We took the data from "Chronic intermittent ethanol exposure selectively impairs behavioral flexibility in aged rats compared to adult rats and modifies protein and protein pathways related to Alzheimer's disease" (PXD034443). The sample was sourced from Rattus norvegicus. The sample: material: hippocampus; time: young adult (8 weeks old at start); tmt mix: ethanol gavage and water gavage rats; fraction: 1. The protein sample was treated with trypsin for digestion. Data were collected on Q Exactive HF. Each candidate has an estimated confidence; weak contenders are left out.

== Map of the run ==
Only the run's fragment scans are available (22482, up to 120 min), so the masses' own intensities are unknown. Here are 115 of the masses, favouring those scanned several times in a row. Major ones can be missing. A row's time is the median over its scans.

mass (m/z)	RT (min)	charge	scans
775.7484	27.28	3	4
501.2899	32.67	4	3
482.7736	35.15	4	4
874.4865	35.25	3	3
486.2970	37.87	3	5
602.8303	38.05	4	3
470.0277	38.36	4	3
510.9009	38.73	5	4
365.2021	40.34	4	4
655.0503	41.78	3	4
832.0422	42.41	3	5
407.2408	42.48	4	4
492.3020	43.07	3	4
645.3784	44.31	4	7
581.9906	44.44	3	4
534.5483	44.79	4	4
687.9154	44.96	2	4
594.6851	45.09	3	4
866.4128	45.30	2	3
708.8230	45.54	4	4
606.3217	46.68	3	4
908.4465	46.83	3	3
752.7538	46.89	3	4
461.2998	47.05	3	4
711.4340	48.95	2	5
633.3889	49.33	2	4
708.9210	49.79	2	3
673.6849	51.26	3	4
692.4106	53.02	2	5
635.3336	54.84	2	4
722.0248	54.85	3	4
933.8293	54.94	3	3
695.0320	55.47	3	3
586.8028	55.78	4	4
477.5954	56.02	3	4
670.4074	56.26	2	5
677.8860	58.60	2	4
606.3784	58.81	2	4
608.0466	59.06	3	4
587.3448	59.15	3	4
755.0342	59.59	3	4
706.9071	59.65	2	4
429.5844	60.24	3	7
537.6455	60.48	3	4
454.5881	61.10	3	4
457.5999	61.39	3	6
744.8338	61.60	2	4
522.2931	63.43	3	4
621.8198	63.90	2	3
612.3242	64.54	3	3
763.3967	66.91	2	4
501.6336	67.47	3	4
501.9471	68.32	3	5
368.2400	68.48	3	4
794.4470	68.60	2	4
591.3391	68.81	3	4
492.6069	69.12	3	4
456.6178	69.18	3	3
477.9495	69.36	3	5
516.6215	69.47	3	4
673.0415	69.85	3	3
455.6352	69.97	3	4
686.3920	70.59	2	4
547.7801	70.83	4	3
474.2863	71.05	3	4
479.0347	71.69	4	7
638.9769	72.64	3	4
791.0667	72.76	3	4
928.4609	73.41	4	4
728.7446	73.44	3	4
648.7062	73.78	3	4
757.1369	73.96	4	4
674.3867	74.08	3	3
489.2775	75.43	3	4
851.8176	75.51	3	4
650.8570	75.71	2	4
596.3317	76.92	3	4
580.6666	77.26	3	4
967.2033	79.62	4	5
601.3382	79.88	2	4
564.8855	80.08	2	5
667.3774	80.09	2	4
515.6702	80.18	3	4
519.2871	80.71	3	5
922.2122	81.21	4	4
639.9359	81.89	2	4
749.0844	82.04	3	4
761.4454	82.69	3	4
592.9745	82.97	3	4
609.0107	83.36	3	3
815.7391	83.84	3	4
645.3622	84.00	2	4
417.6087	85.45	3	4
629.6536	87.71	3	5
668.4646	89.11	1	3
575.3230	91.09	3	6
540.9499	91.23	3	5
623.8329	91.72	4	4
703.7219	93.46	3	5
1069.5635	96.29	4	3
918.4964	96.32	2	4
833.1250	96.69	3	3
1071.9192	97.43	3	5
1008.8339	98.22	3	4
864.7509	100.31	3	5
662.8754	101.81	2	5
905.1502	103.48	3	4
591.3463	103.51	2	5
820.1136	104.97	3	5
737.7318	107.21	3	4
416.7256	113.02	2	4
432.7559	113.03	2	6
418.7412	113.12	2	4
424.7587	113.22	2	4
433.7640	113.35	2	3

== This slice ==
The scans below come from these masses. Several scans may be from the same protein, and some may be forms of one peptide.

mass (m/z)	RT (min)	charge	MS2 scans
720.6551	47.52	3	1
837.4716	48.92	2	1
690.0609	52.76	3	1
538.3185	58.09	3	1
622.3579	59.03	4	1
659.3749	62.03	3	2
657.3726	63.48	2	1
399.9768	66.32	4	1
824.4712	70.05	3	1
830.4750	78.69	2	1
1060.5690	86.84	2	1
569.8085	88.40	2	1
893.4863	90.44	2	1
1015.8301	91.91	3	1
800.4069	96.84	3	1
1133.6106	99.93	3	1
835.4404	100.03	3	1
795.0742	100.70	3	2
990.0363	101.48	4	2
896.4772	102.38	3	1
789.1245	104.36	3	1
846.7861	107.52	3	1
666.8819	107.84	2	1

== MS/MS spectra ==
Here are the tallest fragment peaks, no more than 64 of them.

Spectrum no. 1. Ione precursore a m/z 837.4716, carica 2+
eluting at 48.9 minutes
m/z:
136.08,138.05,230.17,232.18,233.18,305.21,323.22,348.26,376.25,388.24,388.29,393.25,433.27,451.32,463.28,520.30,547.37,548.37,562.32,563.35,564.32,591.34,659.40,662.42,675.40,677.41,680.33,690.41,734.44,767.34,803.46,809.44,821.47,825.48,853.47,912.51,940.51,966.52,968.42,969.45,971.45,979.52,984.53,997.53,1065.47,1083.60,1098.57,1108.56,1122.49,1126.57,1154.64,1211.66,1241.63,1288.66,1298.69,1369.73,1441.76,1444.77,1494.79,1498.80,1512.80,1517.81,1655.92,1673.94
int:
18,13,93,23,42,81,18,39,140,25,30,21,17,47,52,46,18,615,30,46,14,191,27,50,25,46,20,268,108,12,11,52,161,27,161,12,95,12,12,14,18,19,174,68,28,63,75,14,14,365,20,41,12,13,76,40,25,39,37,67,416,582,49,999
Putative peptide: (+304.21)-ASGAVYSGEPK(+304.21)
Reliability: very high
Fragment ions:
ion	m/z
y1	451.32
y2	548.37
y3	677.41
y4	734.44
y5	821.47
y6	984.53
y7	1083.60
y8	1154.64
y9	1211.66
y10	1298.69
b1	376.25
b2	463.28
b3	520.30
b4	591.34
b5	690.41
b6	853.47
b7	940.51
b8	997.53
b9	1126.57
y3-H2O	659.40
y5-H2O	803.46
y6-H2O	966.52
b8-H2O	979.52
b9-H2O	1108.56
a1	348.26
a4	563.35
a5	662.42
a6	825.48
a7	912.51
a9	1098.57
parent	1673.94
imm. Y	136.08
whole tag	305.21

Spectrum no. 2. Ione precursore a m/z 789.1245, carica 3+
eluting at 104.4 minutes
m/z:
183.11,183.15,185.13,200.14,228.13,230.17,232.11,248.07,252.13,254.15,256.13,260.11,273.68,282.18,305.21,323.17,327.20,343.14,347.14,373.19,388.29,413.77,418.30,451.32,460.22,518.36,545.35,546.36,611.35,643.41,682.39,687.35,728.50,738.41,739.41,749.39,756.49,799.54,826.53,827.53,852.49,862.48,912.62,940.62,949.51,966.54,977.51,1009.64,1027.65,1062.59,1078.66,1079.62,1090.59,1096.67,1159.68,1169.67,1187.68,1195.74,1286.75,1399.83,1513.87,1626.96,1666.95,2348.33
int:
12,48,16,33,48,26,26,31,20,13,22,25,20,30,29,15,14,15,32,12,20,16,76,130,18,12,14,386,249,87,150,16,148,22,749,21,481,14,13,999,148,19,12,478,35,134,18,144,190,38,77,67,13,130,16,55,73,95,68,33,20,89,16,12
Putative peptide: (+304.21)-LQPIALSC(+57.02)VLNIGAC(+57.02)K(+304.21)
Reliability: very high
Fragment ions:
ion	m/z
y1	451.32
y2	611.35
y3	682.39
y4	739.41
y5	852.49
y6	966.54
y7	1079.62
b1	418.30
b2	546.36
b3	643.41
b4	756.49
b5	827.53
b6	940.62
b7	1027.65
b8	1187.68
b9	1286.75
b10	1399.83
b11	1513.87
b12	1626.96
y6-NH3	949.51
y7-NH3	1062.59
b7-H2O	1009.64
b8-H2O	1169.67
b13-NH3	1666.95
a2	518.36
a4	728.50
a5	799.54
a6	912.62
a8	1159.68
int IA	185.13
int LN-CO	200.14
int LN	228.13
int C(+57.02)V-CO	232.11
int SC(+57.02)	248.07
int C(+57.02)V	260.11
int PIA	282.18
int VLN	327.20
int SC(+57.02)V	347.14
int C(+57.02)VL	373.19
int LSC(+57.02)V	460.22
whole tag	305.21

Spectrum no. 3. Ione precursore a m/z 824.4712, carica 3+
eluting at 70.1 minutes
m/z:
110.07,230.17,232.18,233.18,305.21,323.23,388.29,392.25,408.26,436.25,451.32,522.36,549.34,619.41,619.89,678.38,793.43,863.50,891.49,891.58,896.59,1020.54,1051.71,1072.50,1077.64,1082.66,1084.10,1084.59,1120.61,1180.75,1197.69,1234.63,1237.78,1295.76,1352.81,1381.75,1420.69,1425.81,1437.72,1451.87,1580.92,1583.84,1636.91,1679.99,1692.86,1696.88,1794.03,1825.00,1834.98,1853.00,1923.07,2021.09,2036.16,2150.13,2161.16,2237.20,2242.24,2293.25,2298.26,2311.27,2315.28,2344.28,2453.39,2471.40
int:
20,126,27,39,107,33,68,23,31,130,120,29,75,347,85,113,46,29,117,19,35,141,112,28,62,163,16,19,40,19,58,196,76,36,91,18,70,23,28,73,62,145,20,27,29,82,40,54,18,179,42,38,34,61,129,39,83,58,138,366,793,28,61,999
Putative peptide: (+304.21)-MLENVEVN(+0.98)GEK(+304.21)PAK(+304.21)
Reliability: very high
Fragment ions:
ion	m/z
y1	451.32
y2	522.36
y3	619.41
y4	1051.71
y5	1180.75
y6	1237.78
y7	1352.81
y8	1451.87
y9	1580.92
y10	1679.99
y11	1794.03
y12	1923.07
y13	2036.16
b1	436.25
b2	549.34
b3	678.38
b5	891.49
b6	1020.54
b8	1234.63
b10	1420.69
b11	1853.00
b13	2021.09
b11-H2O	1834.98
a1	408.26
a5	863.50
a11	1825.00
parent	2471.40
whole tag	305.21

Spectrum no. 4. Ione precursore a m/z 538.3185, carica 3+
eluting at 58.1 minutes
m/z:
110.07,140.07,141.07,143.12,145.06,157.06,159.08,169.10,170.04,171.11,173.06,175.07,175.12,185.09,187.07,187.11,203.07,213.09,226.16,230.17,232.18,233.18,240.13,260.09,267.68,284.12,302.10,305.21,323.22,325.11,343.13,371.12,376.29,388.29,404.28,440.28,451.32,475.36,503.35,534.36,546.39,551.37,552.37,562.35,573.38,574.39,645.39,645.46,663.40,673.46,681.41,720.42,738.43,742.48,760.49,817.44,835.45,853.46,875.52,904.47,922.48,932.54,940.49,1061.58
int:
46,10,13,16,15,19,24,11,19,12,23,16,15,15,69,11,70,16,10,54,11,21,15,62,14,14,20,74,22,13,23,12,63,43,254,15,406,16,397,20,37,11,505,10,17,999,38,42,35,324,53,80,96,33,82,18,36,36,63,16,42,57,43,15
Putative peptide: (+304.21)-VVAVSDGETK(+304.21)
Reliability: very high
Fragment ions:
ion	m/z
y1	451.32
y1 2+	226.16
y2	552.37
y3	681.41
y4	738.43
y5	853.46
y6	940.49
b1	404.28
b2	503.35
b3	574.39
b4	673.46
b5	760.49
b6	875.52
b7	932.54
b8	1061.58
y2-H2O	534.36
y2-H2O 2+	267.68
y3-H2O	663.40
y4-H2O	720.42
y5-H2O	835.45
y6-H2O	922.48
b5-H2O	742.48
a1	376.29
a2	475.36
a3	546.39
a4	645.46
int VA-CO	143.12
int DG-CO	145.06
int GE-CO	159.08
int VS-H2O	169.10
int VA	171.11
int DG	173.06
int SD-CO	175.07
int GE	187.07
int VS	187.11
int SD	203.07
int SDG	260.09
int DGE	302.10
whole tag	305.21

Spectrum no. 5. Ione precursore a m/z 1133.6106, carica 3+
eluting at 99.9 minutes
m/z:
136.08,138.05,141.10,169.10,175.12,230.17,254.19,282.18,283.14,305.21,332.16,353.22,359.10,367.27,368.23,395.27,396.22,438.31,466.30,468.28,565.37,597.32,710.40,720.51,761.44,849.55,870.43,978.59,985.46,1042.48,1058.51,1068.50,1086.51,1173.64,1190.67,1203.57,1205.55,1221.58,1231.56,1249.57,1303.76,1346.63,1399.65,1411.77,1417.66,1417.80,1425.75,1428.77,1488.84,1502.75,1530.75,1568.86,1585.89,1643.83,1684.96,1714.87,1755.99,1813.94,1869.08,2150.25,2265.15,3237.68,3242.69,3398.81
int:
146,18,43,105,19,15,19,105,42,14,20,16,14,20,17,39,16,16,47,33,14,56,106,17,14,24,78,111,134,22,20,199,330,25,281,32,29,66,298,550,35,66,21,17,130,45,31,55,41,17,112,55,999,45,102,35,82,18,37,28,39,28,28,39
Putative peptide: (+304.21)-YELC(+57.02)DTYPALLAVPANIPDEELK(+304.21)R
Reliability: very high
Fragment ions:
ion	m/z
y1	175.12
y3	720.51
y4	849.55
y5	978.59
y7	1190.67
y8	1303.76
y9	1417.80
y10	1488.84
y11	1585.89
y12	1684.96
y13	1755.99
y14	1869.08
y17	2150.25
b1	468.28
b2	597.32
b3	710.40
b4	870.43
b5	985.46
b6	1086.51
b7	1249.57
b8	1346.63
b9	1417.66
b10	1530.75
b11	1643.83
b12	1714.87
b13	1813.94
y7-NH3	1173.64
y11-NH3	1568.86
b6-H2O	1068.50
b7-H2O	1231.56
b9-H2O	1399.65
a6	1058.51
a7	1221.58
a10	1502.75
parent	3398.81
int PA-CO	141.10
int PA	169.10
int PAL	282.18
int PAN	283.14
int YPA	332.16
int PALL	395.27
int PANI	396.22
int PALLA	466.30
int PALLAV	565.37
imm. Y	136.08
whole tag	305.21

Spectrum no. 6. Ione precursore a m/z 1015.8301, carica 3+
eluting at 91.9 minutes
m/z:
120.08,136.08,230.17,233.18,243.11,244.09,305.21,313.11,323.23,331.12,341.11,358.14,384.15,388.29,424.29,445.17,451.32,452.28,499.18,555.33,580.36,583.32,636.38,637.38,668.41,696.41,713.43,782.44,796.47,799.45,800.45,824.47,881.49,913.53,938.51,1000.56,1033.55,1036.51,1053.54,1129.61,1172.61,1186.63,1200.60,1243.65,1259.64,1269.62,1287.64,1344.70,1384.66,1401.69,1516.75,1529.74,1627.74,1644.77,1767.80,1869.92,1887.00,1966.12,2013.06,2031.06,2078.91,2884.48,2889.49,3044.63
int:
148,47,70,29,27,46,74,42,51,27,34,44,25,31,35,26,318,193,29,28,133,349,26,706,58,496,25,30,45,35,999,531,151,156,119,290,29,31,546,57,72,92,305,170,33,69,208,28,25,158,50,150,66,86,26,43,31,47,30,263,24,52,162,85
Putative peptide: (+304.21)-FMIQGGDFSNQN(+0.98)GTGGESIYGEK(+304.21)
Reliability: very high
Fragment ions:
ion	m/z
y1	451.32
y2	580.36
y3	637.38
y4	800.45
y5	913.53
y6	1000.56
y7	1129.61
y8	1186.63
y9	1243.65
y10	1344.70
y12	1516.75
b1	452.28
b2	583.32
b3	696.41
b4	824.47
b5	881.49
b6	938.51
b7	1053.54
b8	1200.60
b9	1287.64
b10	1401.69
b11	1529.74
b12	1644.77
y4-H2O	782.44
b7-NH3	1036.51
b9-H2O	1269.62
b10-NH3	1384.66
b12-NH3	1627.74
a1	424.29
a2	555.33
a3	668.41
a4	796.47
a8	1172.61
a9	1259.64
int NQ	243.11
int QN(+0.98)	244.09
int N(+0.98)GTG	331.12
int NQN(+0.98)	358.14
int SNQN(+0.98)	445.17
imm. F	120.08
imm. Y	136.08
whole tag	305.21

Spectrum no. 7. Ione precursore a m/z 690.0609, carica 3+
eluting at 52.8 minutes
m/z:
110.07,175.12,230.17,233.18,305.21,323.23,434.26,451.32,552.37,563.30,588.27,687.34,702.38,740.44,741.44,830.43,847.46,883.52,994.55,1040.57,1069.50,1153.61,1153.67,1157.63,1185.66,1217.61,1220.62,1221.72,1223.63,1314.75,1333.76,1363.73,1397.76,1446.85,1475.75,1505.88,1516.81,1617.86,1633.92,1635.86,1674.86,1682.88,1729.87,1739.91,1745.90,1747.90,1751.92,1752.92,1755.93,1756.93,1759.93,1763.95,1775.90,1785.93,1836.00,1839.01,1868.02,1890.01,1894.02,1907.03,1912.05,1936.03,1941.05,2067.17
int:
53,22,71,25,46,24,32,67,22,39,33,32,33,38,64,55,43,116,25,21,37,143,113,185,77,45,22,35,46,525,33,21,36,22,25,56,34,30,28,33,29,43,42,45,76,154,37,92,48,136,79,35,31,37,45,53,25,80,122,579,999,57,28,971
Putative peptide: (+304.21)-EEQRPIQPSFTK(+304.21)
Reliability: high
Fragment ions:
ion	m/z
y1	451.32
y2	552.37
y5	883.52
y8	1221.72
y10	1505.88
b1	434.26
b2	563.30
b4	847.46
b7	1185.66
b10	1516.81
b11	1617.86
y6-NH3	994.55
b4-NH3	830.43
b6-NH3	1040.57
whole tag	305.21

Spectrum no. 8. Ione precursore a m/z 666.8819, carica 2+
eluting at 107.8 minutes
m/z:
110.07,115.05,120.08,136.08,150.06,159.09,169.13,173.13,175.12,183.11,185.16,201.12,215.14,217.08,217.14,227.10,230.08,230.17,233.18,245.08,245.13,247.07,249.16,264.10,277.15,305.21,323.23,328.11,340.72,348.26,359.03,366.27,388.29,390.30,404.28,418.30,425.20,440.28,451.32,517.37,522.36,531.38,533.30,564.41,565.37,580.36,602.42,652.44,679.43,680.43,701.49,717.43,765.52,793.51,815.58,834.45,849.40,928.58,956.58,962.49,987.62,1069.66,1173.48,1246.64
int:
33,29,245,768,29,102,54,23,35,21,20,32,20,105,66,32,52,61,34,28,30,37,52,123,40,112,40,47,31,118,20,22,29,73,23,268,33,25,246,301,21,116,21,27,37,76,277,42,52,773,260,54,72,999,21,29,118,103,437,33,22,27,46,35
Putative peptide: (+304.21)-LVYLYLMN
Reliability: very high
Fragment ions:
ion	m/z
y2	264.10
b1	418.30
b2	517.37
b3	680.43
b4	793.51
b5	956.58
b6	1069.66
y1-H2O	115.05
y2-NH3	247.07
a1	390.30
a3	652.44
a4	765.52
a5	928.58
int LM-CO	217.14
int LM	245.13
int YL-CO	249.16
int YL	277.15
imm. Y	136.08
whole tag	305.21

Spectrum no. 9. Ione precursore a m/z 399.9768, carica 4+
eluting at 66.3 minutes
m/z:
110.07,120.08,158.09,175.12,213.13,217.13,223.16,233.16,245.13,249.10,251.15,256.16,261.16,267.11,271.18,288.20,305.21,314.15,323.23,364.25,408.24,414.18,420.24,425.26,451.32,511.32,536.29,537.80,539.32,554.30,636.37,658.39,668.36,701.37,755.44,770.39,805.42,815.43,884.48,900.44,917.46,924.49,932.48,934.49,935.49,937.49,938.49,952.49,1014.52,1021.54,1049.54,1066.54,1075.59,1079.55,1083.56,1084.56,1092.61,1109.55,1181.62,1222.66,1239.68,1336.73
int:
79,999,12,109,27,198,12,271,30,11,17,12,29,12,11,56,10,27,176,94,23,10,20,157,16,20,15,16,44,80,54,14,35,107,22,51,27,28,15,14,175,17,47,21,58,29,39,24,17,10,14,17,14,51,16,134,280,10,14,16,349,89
Putative peptide: (+304.21)-FLPFSFEHIR
Reliability: very high
Fragment ions:
ion	m/z
y1	175.12
y2	288.20
y3	425.26
y3 2+	213.13
y4	554.30
y5	701.37
y1-NH3	158.09
y2-NH3	271.18
y3-NH3	408.24
y4-H2O	536.29
y6-H2O	770.39
y7-H2O	917.46
y8-H2O	1014.52
int PF-CO	217.13
int HI-CO	223.16
int PF	245.13
int EH-H2O	249.10
int HI	251.15
int EH	267.11
int FEH	414.18
imm. H	110.07
imm. F	120.08
whole tag	305.21

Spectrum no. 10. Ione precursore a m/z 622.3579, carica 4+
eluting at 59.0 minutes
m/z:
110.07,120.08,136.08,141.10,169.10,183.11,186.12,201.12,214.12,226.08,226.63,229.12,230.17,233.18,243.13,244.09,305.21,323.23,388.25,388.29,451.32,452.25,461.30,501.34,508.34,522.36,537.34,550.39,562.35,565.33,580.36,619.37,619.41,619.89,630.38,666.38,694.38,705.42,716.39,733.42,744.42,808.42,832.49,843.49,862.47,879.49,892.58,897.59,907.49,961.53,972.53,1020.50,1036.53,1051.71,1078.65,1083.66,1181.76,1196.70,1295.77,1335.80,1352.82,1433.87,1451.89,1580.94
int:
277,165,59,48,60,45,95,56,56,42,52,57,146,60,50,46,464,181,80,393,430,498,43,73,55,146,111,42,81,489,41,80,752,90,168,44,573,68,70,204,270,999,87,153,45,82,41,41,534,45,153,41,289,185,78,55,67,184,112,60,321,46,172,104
Relative to scan 3, the neutral mass is about 15.01 Da heavier. Shared peaks include that scan's y1, y2, y3 and y4.
Putative peptide: (+304.21)-M(+15.99)LENVEVNGEK(+304.21)PAK(+304.21)
Reliability: very high
Fragment ions:
ion	m/z
y1	451.32
y2	522.36
y3	619.41
y4	1051.71
b1	452.25
b2	565.33
b3	694.38
b4	808.42
b5	907.49
b6	1036.53
y8-NH3	1433.87
b2-CH4SO	501.34
b3-CH4SO	630.38
b4-CH4SO	744.42
b5-CH4SO	843.49
b6-CH4SO	972.53
a2	537.34
a3	666.38
a5	879.49
int PA-CO	141.10
int PA	169.10
int NV-CO	186.12
int VE-CO	201.12
int NV	214.12
int EN-H2O	226.08
int VE	229.12
int LE	243.13
int EN	244.09
int EK(+304.21)	562.35
int GEK(+304.21)	619.37
int NGEK(+304.21)	733.42
whole tag	305.21

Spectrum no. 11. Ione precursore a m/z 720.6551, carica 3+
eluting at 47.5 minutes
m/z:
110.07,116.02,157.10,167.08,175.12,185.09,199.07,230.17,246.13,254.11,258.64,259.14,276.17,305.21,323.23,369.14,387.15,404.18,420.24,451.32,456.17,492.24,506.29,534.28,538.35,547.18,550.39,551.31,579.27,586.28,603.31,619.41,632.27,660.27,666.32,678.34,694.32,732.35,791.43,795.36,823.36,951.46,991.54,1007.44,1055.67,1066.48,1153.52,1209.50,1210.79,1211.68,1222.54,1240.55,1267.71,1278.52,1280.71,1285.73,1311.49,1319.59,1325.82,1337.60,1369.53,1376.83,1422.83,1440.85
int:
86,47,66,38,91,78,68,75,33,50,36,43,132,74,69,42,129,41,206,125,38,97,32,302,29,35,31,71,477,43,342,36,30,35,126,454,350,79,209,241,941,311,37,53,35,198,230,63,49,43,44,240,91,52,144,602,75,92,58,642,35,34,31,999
Putative peptide: (+304.21)-DNC(+57.02)EPSSDC(+57.02)LVSSETR
Reliability: very high
Fragment ions:
ion	m/z
y1	175.12
y2	276.17
y4	492.24
y5	579.27
y6	678.34
y7	791.43
y8	951.46
y9	1066.48
y10	1153.52
y11	1240.55
y12	1337.60
b1	420.24
b2	534.28
b3	694.32
b4	823.36
b6	1007.44
b8	1209.50
b9	1369.53
y2-NH3	259.14
y11-H2O	1222.54
y12-H2O	1319.59
a2	506.29
a3	666.32
a4	795.36
int PS-CO	157.10
int PS-H2O	167.08
int PS	185.09
int PSSD	387.15
int PSSDC(+57.02)	547.18
int PSSDC(+57.02)L	660.27
whole tag	305.21

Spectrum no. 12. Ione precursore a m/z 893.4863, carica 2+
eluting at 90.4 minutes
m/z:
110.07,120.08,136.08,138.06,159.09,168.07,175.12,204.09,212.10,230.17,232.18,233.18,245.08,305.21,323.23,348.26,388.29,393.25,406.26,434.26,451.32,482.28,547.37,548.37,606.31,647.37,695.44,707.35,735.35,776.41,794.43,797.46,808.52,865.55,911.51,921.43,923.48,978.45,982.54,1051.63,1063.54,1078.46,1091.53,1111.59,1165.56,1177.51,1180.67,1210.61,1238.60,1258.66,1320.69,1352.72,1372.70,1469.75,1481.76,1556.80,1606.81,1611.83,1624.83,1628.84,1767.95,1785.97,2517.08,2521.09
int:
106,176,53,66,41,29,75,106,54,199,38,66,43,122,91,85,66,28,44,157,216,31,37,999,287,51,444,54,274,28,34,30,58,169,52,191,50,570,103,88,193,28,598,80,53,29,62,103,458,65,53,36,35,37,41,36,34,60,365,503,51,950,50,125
Putative peptide: (+304.21)-EGDEWGIFPK(+304.21)
Reliability: very high
Fragment ions:
ion	m/z
y1	451.32
y2	548.37
y3	695.44
y4	808.52
y5	865.55
y6	1051.63
y7	1180.67
y9	1352.72
b1	434.26
b3	606.31
b4	735.35
b5	921.43
b6	978.45
b7	1091.53
b8	1238.60
a1	406.26
a4	707.35
a7	1063.54
a8	1210.61
parent	1785.97
int DE	245.08
imm. F	120.08
imm. W	159.09
whole tag	305.21

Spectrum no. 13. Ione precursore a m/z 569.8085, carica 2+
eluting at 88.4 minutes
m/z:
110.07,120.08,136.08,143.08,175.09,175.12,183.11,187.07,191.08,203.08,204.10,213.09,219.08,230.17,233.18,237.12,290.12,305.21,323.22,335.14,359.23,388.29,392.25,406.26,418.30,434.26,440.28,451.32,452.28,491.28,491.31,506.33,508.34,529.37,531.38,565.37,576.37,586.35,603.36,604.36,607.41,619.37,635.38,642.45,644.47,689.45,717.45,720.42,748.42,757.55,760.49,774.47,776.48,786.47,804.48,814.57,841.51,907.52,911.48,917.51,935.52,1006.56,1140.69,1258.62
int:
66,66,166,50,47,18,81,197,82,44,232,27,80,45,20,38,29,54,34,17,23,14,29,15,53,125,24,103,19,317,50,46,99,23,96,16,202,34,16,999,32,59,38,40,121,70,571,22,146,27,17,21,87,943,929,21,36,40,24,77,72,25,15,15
Putative peptide: (+304.21)-EGLLSMAN
Reliability: very high
Fragment ions:
ion	m/z
y2	204.10
y3	335.14
b1	434.26
b2	491.28
b3	604.36
b4	717.45
b5	804.48
b6	935.52
b7	1006.56
y2-NH3	187.07
b3-H2O	586.35
b5-H2O	786.47
b6-H2O	917.51
a1	406.26
a3	576.37
a4	689.45
a5	776.48
a6	907.52
int MA-CO	175.09
int SM-CO	191.08
int MA	203.08
int SM	219.08
int SMA	290.12
whole tag	305.21

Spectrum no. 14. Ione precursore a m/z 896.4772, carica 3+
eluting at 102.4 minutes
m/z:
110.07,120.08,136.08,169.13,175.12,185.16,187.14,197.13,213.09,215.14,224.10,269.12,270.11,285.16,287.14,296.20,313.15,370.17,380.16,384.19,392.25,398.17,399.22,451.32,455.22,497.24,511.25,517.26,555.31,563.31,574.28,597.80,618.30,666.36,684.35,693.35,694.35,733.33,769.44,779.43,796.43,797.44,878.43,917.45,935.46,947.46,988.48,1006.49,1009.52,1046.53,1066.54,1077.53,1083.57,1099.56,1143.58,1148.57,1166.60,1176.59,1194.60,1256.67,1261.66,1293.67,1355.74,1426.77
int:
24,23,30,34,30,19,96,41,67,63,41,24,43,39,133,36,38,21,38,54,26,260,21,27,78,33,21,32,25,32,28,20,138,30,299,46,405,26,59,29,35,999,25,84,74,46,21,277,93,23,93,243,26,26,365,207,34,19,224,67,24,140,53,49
Putative peptide: (+304.21)-NSGMPSGAAAIAVLPVTLDTPMNR
Reliability: very high
Fragment ions:
ion	m/z
y1	175.12
y4	517.26
y5	618.30
y6	733.33
y8	947.46
y9	1046.53
y10	1143.58
y11	1256.67
y12	1355.74
y13	1426.77
b3	563.31
b4	694.35
b6	878.43
b7	935.46
b8	1006.49
b9	1077.53
b10	1148.57
b11	1261.66
y15-NH3 2+	797.44
b7-H2O	917.45
b8-H2O	988.48
a4	666.36
int PV-CO	169.13
int TL-CO	187.14
int PV	197.13
int TL	215.14
int SGAA	287.14
int PSGA	313.15
int PSGAA	384.19
int PSGAAA	455.22

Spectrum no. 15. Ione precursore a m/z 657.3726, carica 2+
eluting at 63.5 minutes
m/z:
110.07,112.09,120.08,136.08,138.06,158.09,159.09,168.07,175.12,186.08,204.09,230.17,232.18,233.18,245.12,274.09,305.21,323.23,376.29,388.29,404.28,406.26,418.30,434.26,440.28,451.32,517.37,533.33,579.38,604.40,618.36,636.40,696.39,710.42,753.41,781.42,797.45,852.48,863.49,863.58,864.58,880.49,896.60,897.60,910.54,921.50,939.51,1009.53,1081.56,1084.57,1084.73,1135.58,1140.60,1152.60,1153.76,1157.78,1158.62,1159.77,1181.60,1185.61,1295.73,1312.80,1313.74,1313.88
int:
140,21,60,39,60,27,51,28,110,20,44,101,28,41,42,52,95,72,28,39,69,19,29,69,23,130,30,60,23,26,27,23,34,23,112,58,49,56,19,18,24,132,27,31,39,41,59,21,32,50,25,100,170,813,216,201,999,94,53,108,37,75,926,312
Putative peptide: (+304.21)-EVYGVSLSR
Reliability: high
Fragment ions:
ion	m/z
y1	175.12
y6	618.36
y7	781.42
y8	880.49
b1	434.26
b2	533.33
b3	696.39
b4	753.41
b5	852.48
b6	939.51
y1-NH3	158.09
y2-NH3	245.12
b6-H2O	921.50
a1	406.26
parent	1313.74
imm. R-NH3	112.09
imm. Y	136.08
whole tag	305.21

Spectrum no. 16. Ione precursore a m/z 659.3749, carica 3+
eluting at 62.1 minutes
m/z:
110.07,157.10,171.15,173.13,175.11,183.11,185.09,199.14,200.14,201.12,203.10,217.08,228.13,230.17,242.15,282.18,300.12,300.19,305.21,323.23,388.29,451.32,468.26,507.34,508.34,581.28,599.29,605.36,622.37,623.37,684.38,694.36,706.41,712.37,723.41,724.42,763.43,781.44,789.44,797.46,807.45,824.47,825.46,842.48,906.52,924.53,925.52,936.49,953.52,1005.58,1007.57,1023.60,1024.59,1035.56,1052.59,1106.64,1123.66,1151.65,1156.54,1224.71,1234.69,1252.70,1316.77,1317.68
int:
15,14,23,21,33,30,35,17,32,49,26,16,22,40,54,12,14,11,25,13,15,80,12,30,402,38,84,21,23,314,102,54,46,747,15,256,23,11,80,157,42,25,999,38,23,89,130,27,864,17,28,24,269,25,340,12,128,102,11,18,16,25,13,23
Putative peptide: RPNSGSLIQVVTTDGK(+304.21)
Reliability: very high
Fragment ions:
ion	m/z
y1	451.32
y2	508.34
y3	623.37
y4	724.42
y6	924.53
y7	1023.60
b6	599.29
b7	712.37
b8	825.46
b9	953.52
b10	1052.59
b11	1151.65
b12	1252.70
y3-H2O	605.36
y4-H2O	706.41
y6-H2O	906.52
y7-H2O	1005.58
b6-H2O	581.28
b7-H2O	694.36
b8-H2O	807.45
b9-NH3	936.49
b9-H2O 2+	468.26
b10-NH3	1035.56
b12-H2O	1234.69
a7	684.38
a8	797.46
a9	925.52
a10	1024.59
a11	1123.66
a12	1224.71
int VV-CO	171.15
int SL-CO	173.13
int TT-CO	175.11
int SL-H2O	183.11
int TT-H2O	185.09
int VV	199.14
int QV-CO	200.14
int SL	201.12
int TT	203.10
int TD	217.08
int QV	228.13
int IQ	242.15
int VVT-H2O	282.18
int VVT	300.19
whole tag	305.21

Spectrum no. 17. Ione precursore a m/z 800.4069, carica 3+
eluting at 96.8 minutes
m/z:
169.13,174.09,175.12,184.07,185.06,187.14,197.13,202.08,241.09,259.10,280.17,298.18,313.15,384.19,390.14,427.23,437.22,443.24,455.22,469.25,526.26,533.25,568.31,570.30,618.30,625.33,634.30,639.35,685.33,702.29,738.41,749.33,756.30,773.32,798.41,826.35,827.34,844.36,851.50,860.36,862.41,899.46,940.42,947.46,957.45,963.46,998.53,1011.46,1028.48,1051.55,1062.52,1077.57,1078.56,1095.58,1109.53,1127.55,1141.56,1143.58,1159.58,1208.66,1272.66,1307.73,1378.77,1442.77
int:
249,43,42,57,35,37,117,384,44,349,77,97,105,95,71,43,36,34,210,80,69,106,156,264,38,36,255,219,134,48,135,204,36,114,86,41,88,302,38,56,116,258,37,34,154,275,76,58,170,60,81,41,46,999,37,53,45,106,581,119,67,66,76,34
Putative peptide: NSGMPSGAAAIAVLPVTLDTPM(+15.99)NR
Reliability: high
Fragment ions:
ion	m/z
y1	175.12
y4	533.25
y5	634.30
y6	749.33
y7	862.41
y8	963.46
y9	1062.52
y10	1159.58
y11	1272.66
y13	1442.77
b2	202.08
b3	259.10
b4	390.14
b8	702.29
b9	773.32
b10	844.36
b11	957.45
b12	1028.48
b13	1127.55
y4-CH4SO	469.25
y5-CH4SO	570.30
y6-CH4SO	685.33
y7-CH4SO	798.41
y8-CH4SO	899.46
y9-CH4SO	998.53
y10-CH4SO	1095.58
y10-H2O	1141.56
y11-CH4SO	1208.66
y12-CH4SO	1307.73
y13-CH4SO	1378.77
b2-H2O	184.07
b2-NH3	185.06
b3-H2O	241.09
b9-NH3	756.30
b10-H2O	826.35
b10-NH3	827.34
b11-NH3	940.42
b12-NH3	1011.46
a2	174.09
int PV-CO	169.13
int PV	197.13
int PVT-H2O	280.17
int PVT	298.18
int PSGA	313.15
int PSGAA	384.19
int PSGAAA	455.22

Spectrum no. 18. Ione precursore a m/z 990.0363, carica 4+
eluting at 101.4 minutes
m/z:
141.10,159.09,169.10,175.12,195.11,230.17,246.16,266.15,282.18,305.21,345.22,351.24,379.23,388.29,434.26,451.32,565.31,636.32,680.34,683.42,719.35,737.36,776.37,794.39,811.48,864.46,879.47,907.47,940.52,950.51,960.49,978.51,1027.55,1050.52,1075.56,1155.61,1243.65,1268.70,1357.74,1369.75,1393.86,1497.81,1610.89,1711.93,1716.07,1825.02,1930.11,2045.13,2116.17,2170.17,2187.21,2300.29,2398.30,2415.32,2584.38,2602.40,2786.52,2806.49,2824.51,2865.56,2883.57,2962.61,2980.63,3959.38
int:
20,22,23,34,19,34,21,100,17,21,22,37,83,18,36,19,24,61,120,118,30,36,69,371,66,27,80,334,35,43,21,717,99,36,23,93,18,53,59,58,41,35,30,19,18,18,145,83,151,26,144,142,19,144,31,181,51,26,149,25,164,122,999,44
Putative peptide: (+304.21)-ESDTGLAPPALWDLAADK(+304.21)QTLQSEQPLQVAR
Reliability: very high
Fragment ions:
ion	m/z
y1	175.12
y2	246.16
y3	345.22
y6	683.42
y7	811.48
y8	940.52
y9	1027.55
y10	1155.61
y11	1268.70
y12	1369.75
y13	1497.81
y14	1930.11
y15	2045.13
y16	2116.17
y17	2187.21
y18	2300.29
y19	2415.32
y21 2+	1357.74
y27 2+	1610.89
b1	434.26
b3	636.32
b4	737.36
b5	794.39
b6	907.47
b7	978.51
b8	1075.56
b10	1243.65
y17-NH3	2170.17
y19-NH3	2398.30
y20-NH3	2584.38
y23-NH3	2865.56
y24-NH3	2962.61
b4-H2O	719.35
b5-H2O	776.37
b7-H2O	960.49
a6	879.47
a7	950.51
int AP-CO	141.10
int AP	169.10
int PP	195.11
int APP	266.15
int LAP	282.18
int LAPP	379.23
int PPALW	565.31
int PPALWD	680.34
imm. W	159.09
whole tag	305.21

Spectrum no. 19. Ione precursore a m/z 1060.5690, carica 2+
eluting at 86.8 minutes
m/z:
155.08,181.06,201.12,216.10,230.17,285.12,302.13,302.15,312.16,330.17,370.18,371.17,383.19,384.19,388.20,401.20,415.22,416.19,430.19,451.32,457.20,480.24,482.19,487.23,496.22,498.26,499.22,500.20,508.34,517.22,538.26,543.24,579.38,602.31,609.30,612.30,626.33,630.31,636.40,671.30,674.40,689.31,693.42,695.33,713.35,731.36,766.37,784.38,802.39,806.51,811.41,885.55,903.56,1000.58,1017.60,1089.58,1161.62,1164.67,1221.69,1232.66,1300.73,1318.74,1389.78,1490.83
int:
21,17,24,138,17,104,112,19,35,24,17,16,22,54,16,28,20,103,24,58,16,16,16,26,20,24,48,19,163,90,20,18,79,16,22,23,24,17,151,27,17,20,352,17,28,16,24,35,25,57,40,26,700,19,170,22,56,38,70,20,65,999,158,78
Putative peptide: SQSVDITAPGFNPLGGAGK(+304.21)
Reliability: very high
Fragment ions:
ion	m/z
y1	451.32
y2	508.34
y3	579.38
y4	636.40
y5	693.42
y6	806.51
y7	903.56
y8	1017.60
y9	1164.67
y10	1221.69
y11	1318.74
y12	1389.78
y13	1490.83
b2	216.10
b5	517.22
b6	630.31
b7	731.36
b8	802.39
y8-NH3	1000.58
b3-H2O	285.12
b4-H2O	384.19
b5-H2O	499.22
b5-NH3	500.20
b6-H2O	612.30
b7-H2O	713.35
b8-H2O	784.38
a6	602.31
int PG	155.08
int PGF	302.15
int DIT-H2O	312.16
int DIT	330.17
int DITA	401.20
int SVDI	415.22
int PGFN	416.19
int QSVD	430.19
int PGFNPL	626.33

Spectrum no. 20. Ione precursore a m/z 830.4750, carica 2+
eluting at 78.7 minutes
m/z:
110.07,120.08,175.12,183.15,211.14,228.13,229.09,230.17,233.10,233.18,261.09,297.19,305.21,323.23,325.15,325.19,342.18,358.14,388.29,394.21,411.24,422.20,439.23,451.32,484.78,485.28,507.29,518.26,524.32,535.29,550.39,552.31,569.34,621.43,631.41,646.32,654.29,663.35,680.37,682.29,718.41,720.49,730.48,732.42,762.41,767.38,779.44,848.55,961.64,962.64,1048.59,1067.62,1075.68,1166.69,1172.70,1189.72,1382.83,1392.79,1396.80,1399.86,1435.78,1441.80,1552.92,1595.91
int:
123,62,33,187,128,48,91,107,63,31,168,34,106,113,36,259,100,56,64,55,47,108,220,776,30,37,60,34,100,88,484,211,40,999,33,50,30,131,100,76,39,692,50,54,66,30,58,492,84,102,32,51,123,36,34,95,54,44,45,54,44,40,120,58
Putative peptide: MEPLNNLQVAVK(+304.21)
Reliability: very high
Fragment ions:
ion	m/z
y1	451.32
y2	550.39
y3	621.43
y4	720.49
y5	848.55
y6	961.64
y7	1075.68
y8	1189.72
y10	1399.86
b2	261.09
b3	358.14
y8-NH3	1172.70
y10-NH3	1382.83
b6-NH3	682.29
a2	233.10
int PL-CO	183.15
int PL	211.14
int LN	228.13
int NN	229.09
int PLN	325.19
int LNN	342.18
int PLNN	439.23
int PLNNL	552.31
int PLNNLQ	680.37
whole tag	305.21
y6 isotope	962.64

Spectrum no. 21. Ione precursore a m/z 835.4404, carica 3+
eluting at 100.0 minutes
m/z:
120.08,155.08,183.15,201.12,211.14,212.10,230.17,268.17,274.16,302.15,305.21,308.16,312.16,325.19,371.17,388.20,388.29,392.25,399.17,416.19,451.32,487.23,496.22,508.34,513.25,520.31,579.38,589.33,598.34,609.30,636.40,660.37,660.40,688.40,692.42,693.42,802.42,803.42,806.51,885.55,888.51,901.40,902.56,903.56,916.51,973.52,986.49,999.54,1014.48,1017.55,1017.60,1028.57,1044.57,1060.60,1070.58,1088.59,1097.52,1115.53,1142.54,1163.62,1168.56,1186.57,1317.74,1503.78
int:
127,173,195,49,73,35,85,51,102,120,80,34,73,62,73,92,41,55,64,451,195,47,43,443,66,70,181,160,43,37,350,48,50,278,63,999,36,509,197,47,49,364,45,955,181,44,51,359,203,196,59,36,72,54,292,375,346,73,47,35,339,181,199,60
Against scan 19, this peptide measures about 384.18 Da heavier. The peaks in common include scan 19's y1, y2, y3, y4, y5, y6, y7 and y8. Moved by the same mass: that scan's b5 to 901.40, b6 to 1014.48, b7 to 1115.53, b8 to 1186.57.
Putative peptide: (+304.21)-SQS(+79.97)VDITAPGFNPLGGAGK(+304.21)
Reliability: very high
Fragment ions:
ion	m/z
y1	451.32
y2	508.34
y3	579.38
y4	636.40
y5	693.42
y6	806.51
y7	903.56
y8	1017.60
b1	392.25
b2	520.31
b5	901.40
b6	1014.48
b7	1115.53
b8	1186.57
b3-H3PO4	589.33
b4-H3PO4	688.40
b5-H3PO4	803.42
b6-H3PO4	916.51
b7-H3PO4	1017.55
b7-H2O	1097.52
b8-H3PO4	1088.59
b8-H2O	1168.56
b12-H3PO4	1503.78
a6	986.49
int PG	155.08
int PL-CO	183.15
int PL	211.14
int NP	212.10
int PLG	268.17
int PGF	302.15
int NPL	325.19
int PGFN	416.19
int PGFNP	513.25
imm. F	120.08
whole tag	305.21

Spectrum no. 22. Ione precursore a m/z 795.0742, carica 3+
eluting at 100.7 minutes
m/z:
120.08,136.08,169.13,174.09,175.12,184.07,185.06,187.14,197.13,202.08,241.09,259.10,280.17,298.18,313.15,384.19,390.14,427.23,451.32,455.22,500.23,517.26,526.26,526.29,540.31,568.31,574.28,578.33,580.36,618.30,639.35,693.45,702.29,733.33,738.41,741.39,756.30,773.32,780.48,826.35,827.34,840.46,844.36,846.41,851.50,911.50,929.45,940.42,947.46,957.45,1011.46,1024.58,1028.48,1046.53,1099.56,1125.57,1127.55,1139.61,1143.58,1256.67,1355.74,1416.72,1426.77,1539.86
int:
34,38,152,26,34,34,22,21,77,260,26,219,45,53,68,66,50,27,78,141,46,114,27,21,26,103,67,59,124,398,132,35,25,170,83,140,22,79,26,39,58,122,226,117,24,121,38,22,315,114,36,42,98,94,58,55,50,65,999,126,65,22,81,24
Compared with scan 14, the neutral mass is about 304.21 Da lighter. The peaks in common include that scan's y5, y6, y8, y9, y10, y11, y12 and y13. Moved by the same mass: that scan's b3 to 259.10, b4 to 390.14, b8 to 702.29, b9 to 773.32, b10 to 844.36.
Putative peptide: NSGMPSGAAAIAVLPVTLDTPMNR
Reliability: very high
Fragment ions:
ion	m/z
y1	175.12
y4	517.26
y5	618.30
y6	733.33
y7	846.41
y8	947.46
y9	1046.53
y10	1143.58
y11	1256.67
y12	1355.74
y13	1426.77
y14	1539.86
b2	202.08
b3	259.10
b4	390.14
b8	702.29
b9	773.32
b10	844.36
b11	957.45
b12	1028.48
b13	1127.55
y4-NH3	500.23
y8-H2O	929.45
y10-H2O	1125.57
b2-H2O	184.07
b2-NH3	185.06
b3-H2O	241.09
b9-NH3	756.30
b10-H2O	826.35
b10-NH3	827.34
b11-NH3	940.42
b12-NH3	1011.46
a2	174.09
a13	1099.56
int PV-CO	169.13
int PV	197.13
int PVT-H2O	280.17
int PVT	298.18
int PSGA	313.15
int PSGAA	384.19
int PSGAAA	455.22
int PVTLD	526.29

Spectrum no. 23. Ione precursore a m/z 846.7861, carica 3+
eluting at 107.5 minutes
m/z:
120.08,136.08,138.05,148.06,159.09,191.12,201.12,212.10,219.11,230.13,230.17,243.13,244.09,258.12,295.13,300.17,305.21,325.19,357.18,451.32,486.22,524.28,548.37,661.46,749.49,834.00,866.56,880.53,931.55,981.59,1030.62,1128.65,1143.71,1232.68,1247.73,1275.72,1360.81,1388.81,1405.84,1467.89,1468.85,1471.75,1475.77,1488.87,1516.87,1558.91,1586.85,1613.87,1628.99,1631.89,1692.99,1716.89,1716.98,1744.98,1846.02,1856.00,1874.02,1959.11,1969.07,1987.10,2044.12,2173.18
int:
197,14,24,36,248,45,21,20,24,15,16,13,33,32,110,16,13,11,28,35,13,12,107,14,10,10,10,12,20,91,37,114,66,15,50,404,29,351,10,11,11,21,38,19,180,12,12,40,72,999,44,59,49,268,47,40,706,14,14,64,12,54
Putative peptide: (+304.21)-K(+304.21)EDFFIQDIEIWAFE
Reliability: very high
Fragment ions:
ion	m/z
y1	148.06
y2	295.13
b2	866.56
b3	981.59
b4	1128.65
b5	1275.72
b6	1388.81
b7	1516.87
b8	1631.89
b9	1744.98
b10	1874.02
b11	1987.10
b12	2173.18
b8-H2O	1613.87
b10-H2O	1856.00
a5	1247.73
a6	1360.81
a7	1488.87
a9	1716.98
a10	1846.02
a11	1959.11
int AF-CO	191.12
int AF	219.11
int WA-CO	230.13
int IE	243.13
int QD	244.09
int WA	258.12
int IW	300.17
int IQD	357.18
int QDIE	486.22
imm. F	120.08
imm. W	159.09
whole tag	305.21

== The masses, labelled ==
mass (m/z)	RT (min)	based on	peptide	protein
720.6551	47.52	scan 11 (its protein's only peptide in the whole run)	(+304.21)-DNC(+57.02)EPSSDC(+57.02)LVSSETR	Zfyve9 (rests on one peptide)
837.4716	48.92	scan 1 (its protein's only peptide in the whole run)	(+304.21)-ASGAVYSGEPK(+304.21)	Sgpl1 (rests on one peptide)
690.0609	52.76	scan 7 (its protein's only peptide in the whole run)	(+304.21)-EEQRPIQPSFTK(+304.21)	Tmem151b (rests on one peptide)
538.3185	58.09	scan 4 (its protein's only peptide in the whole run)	(+304.21)-VVAVSDGETK(+304.21)	Xrn1 (rests on one peptide)
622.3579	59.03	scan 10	(+304.21)-M(+15.99)LENVEVNGEK(+304.21)PAK(+304.21)	Ppid
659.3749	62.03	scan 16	RPNSGSLIQVVTTDGK(+304.21)	Qdpr
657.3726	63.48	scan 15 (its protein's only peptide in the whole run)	(+304.21)-EVYGVSLSR	Fig4 (rests on one peptide)
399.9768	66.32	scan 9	(+304.21)-FLPFSFEHIR	Atp6v0a1
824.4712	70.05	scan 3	(+304.21)-MLENVEVN(+0.98)GEK(+304.21)PAK(+304.21)	Ppid
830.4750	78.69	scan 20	MEPLNNLQVAVK(+304.21)	Ap2b1 (or a close relative)
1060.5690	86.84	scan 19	SQSVDITAPGFNPLGGAGK(+304.21)	Oxr1
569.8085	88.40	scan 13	(+304.21)-EGLLSMAN	Ppid
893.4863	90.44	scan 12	(+304.21)-EGDEWGIFPK(+304.21)	Ppid
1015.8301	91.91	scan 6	(+304.21)-FMIQGGDFSNQN(+0.98)GTGGESIYGEK(+304.21)	Ppid
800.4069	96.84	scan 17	NSGMPSGAAAIAVLPVTLDTPM(+15.99)NR	Qdpr
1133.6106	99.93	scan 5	(+304.21)-YELC(+57.02)DTYPALLAVPANIPDEELK(+304.21)R	Mtmr2
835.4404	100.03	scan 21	(+304.21)-SQS(+79.97)VDITAPGFNPLGGAGK(+304.21)	Oxr1
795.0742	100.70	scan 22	NSGMPSGAAAIAVLPVTLDTPMNR	Qdpr
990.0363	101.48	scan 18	(+304.21)-ESDTGLAPPALWDLAADK(+304.21)QTLQSEQPLQVAR	Psmc2
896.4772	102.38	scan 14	(+304.21)-NSGMPSGAAAIAVLPVTLDTPMNR	Qdpr
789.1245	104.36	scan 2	(+304.21)-LQPIALSC(+57.02)VLNIGAC(+57.02)K(+304.21)	Ppid
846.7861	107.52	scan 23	(+304.21)-K(+304.21)EDFFIQDIEIWAFE	Oxr1
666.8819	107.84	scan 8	(+304.21)-LVYLYLMN	Ap2b1 (or a close relative)

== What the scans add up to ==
- Scans 2, 3, 6, 10, 12 and 13: 5 peptides of Peptidyl-prolyl cis-trans isomerase D (Ppid, Q6DGG0). These scans cover residues 80-102, 115-122, 161-174, 186-195 and 268-283 of its 370 residues.
- Scans 8 and 20: 2 peptides of AP-2 complex subunit beta (Ap2b1, P62944). These scans cover residues 68-75 and 797-808 of its 937 residues. Each could also come from a close relative.
- Scans 14, 16, 17 and 22: 2 peptides of Dihydropteridine reductase (Qdpr, P11348). These scans cover residues 165-188 and 218-233 of its 241 residues.
- Scans 19, 21 and 23: 2 peptides of Oxidation resistance protein 1 (Oxr1, A0A0G2K7Y2). These scans cover residues 13-31 and 859-873 of its 873 residues.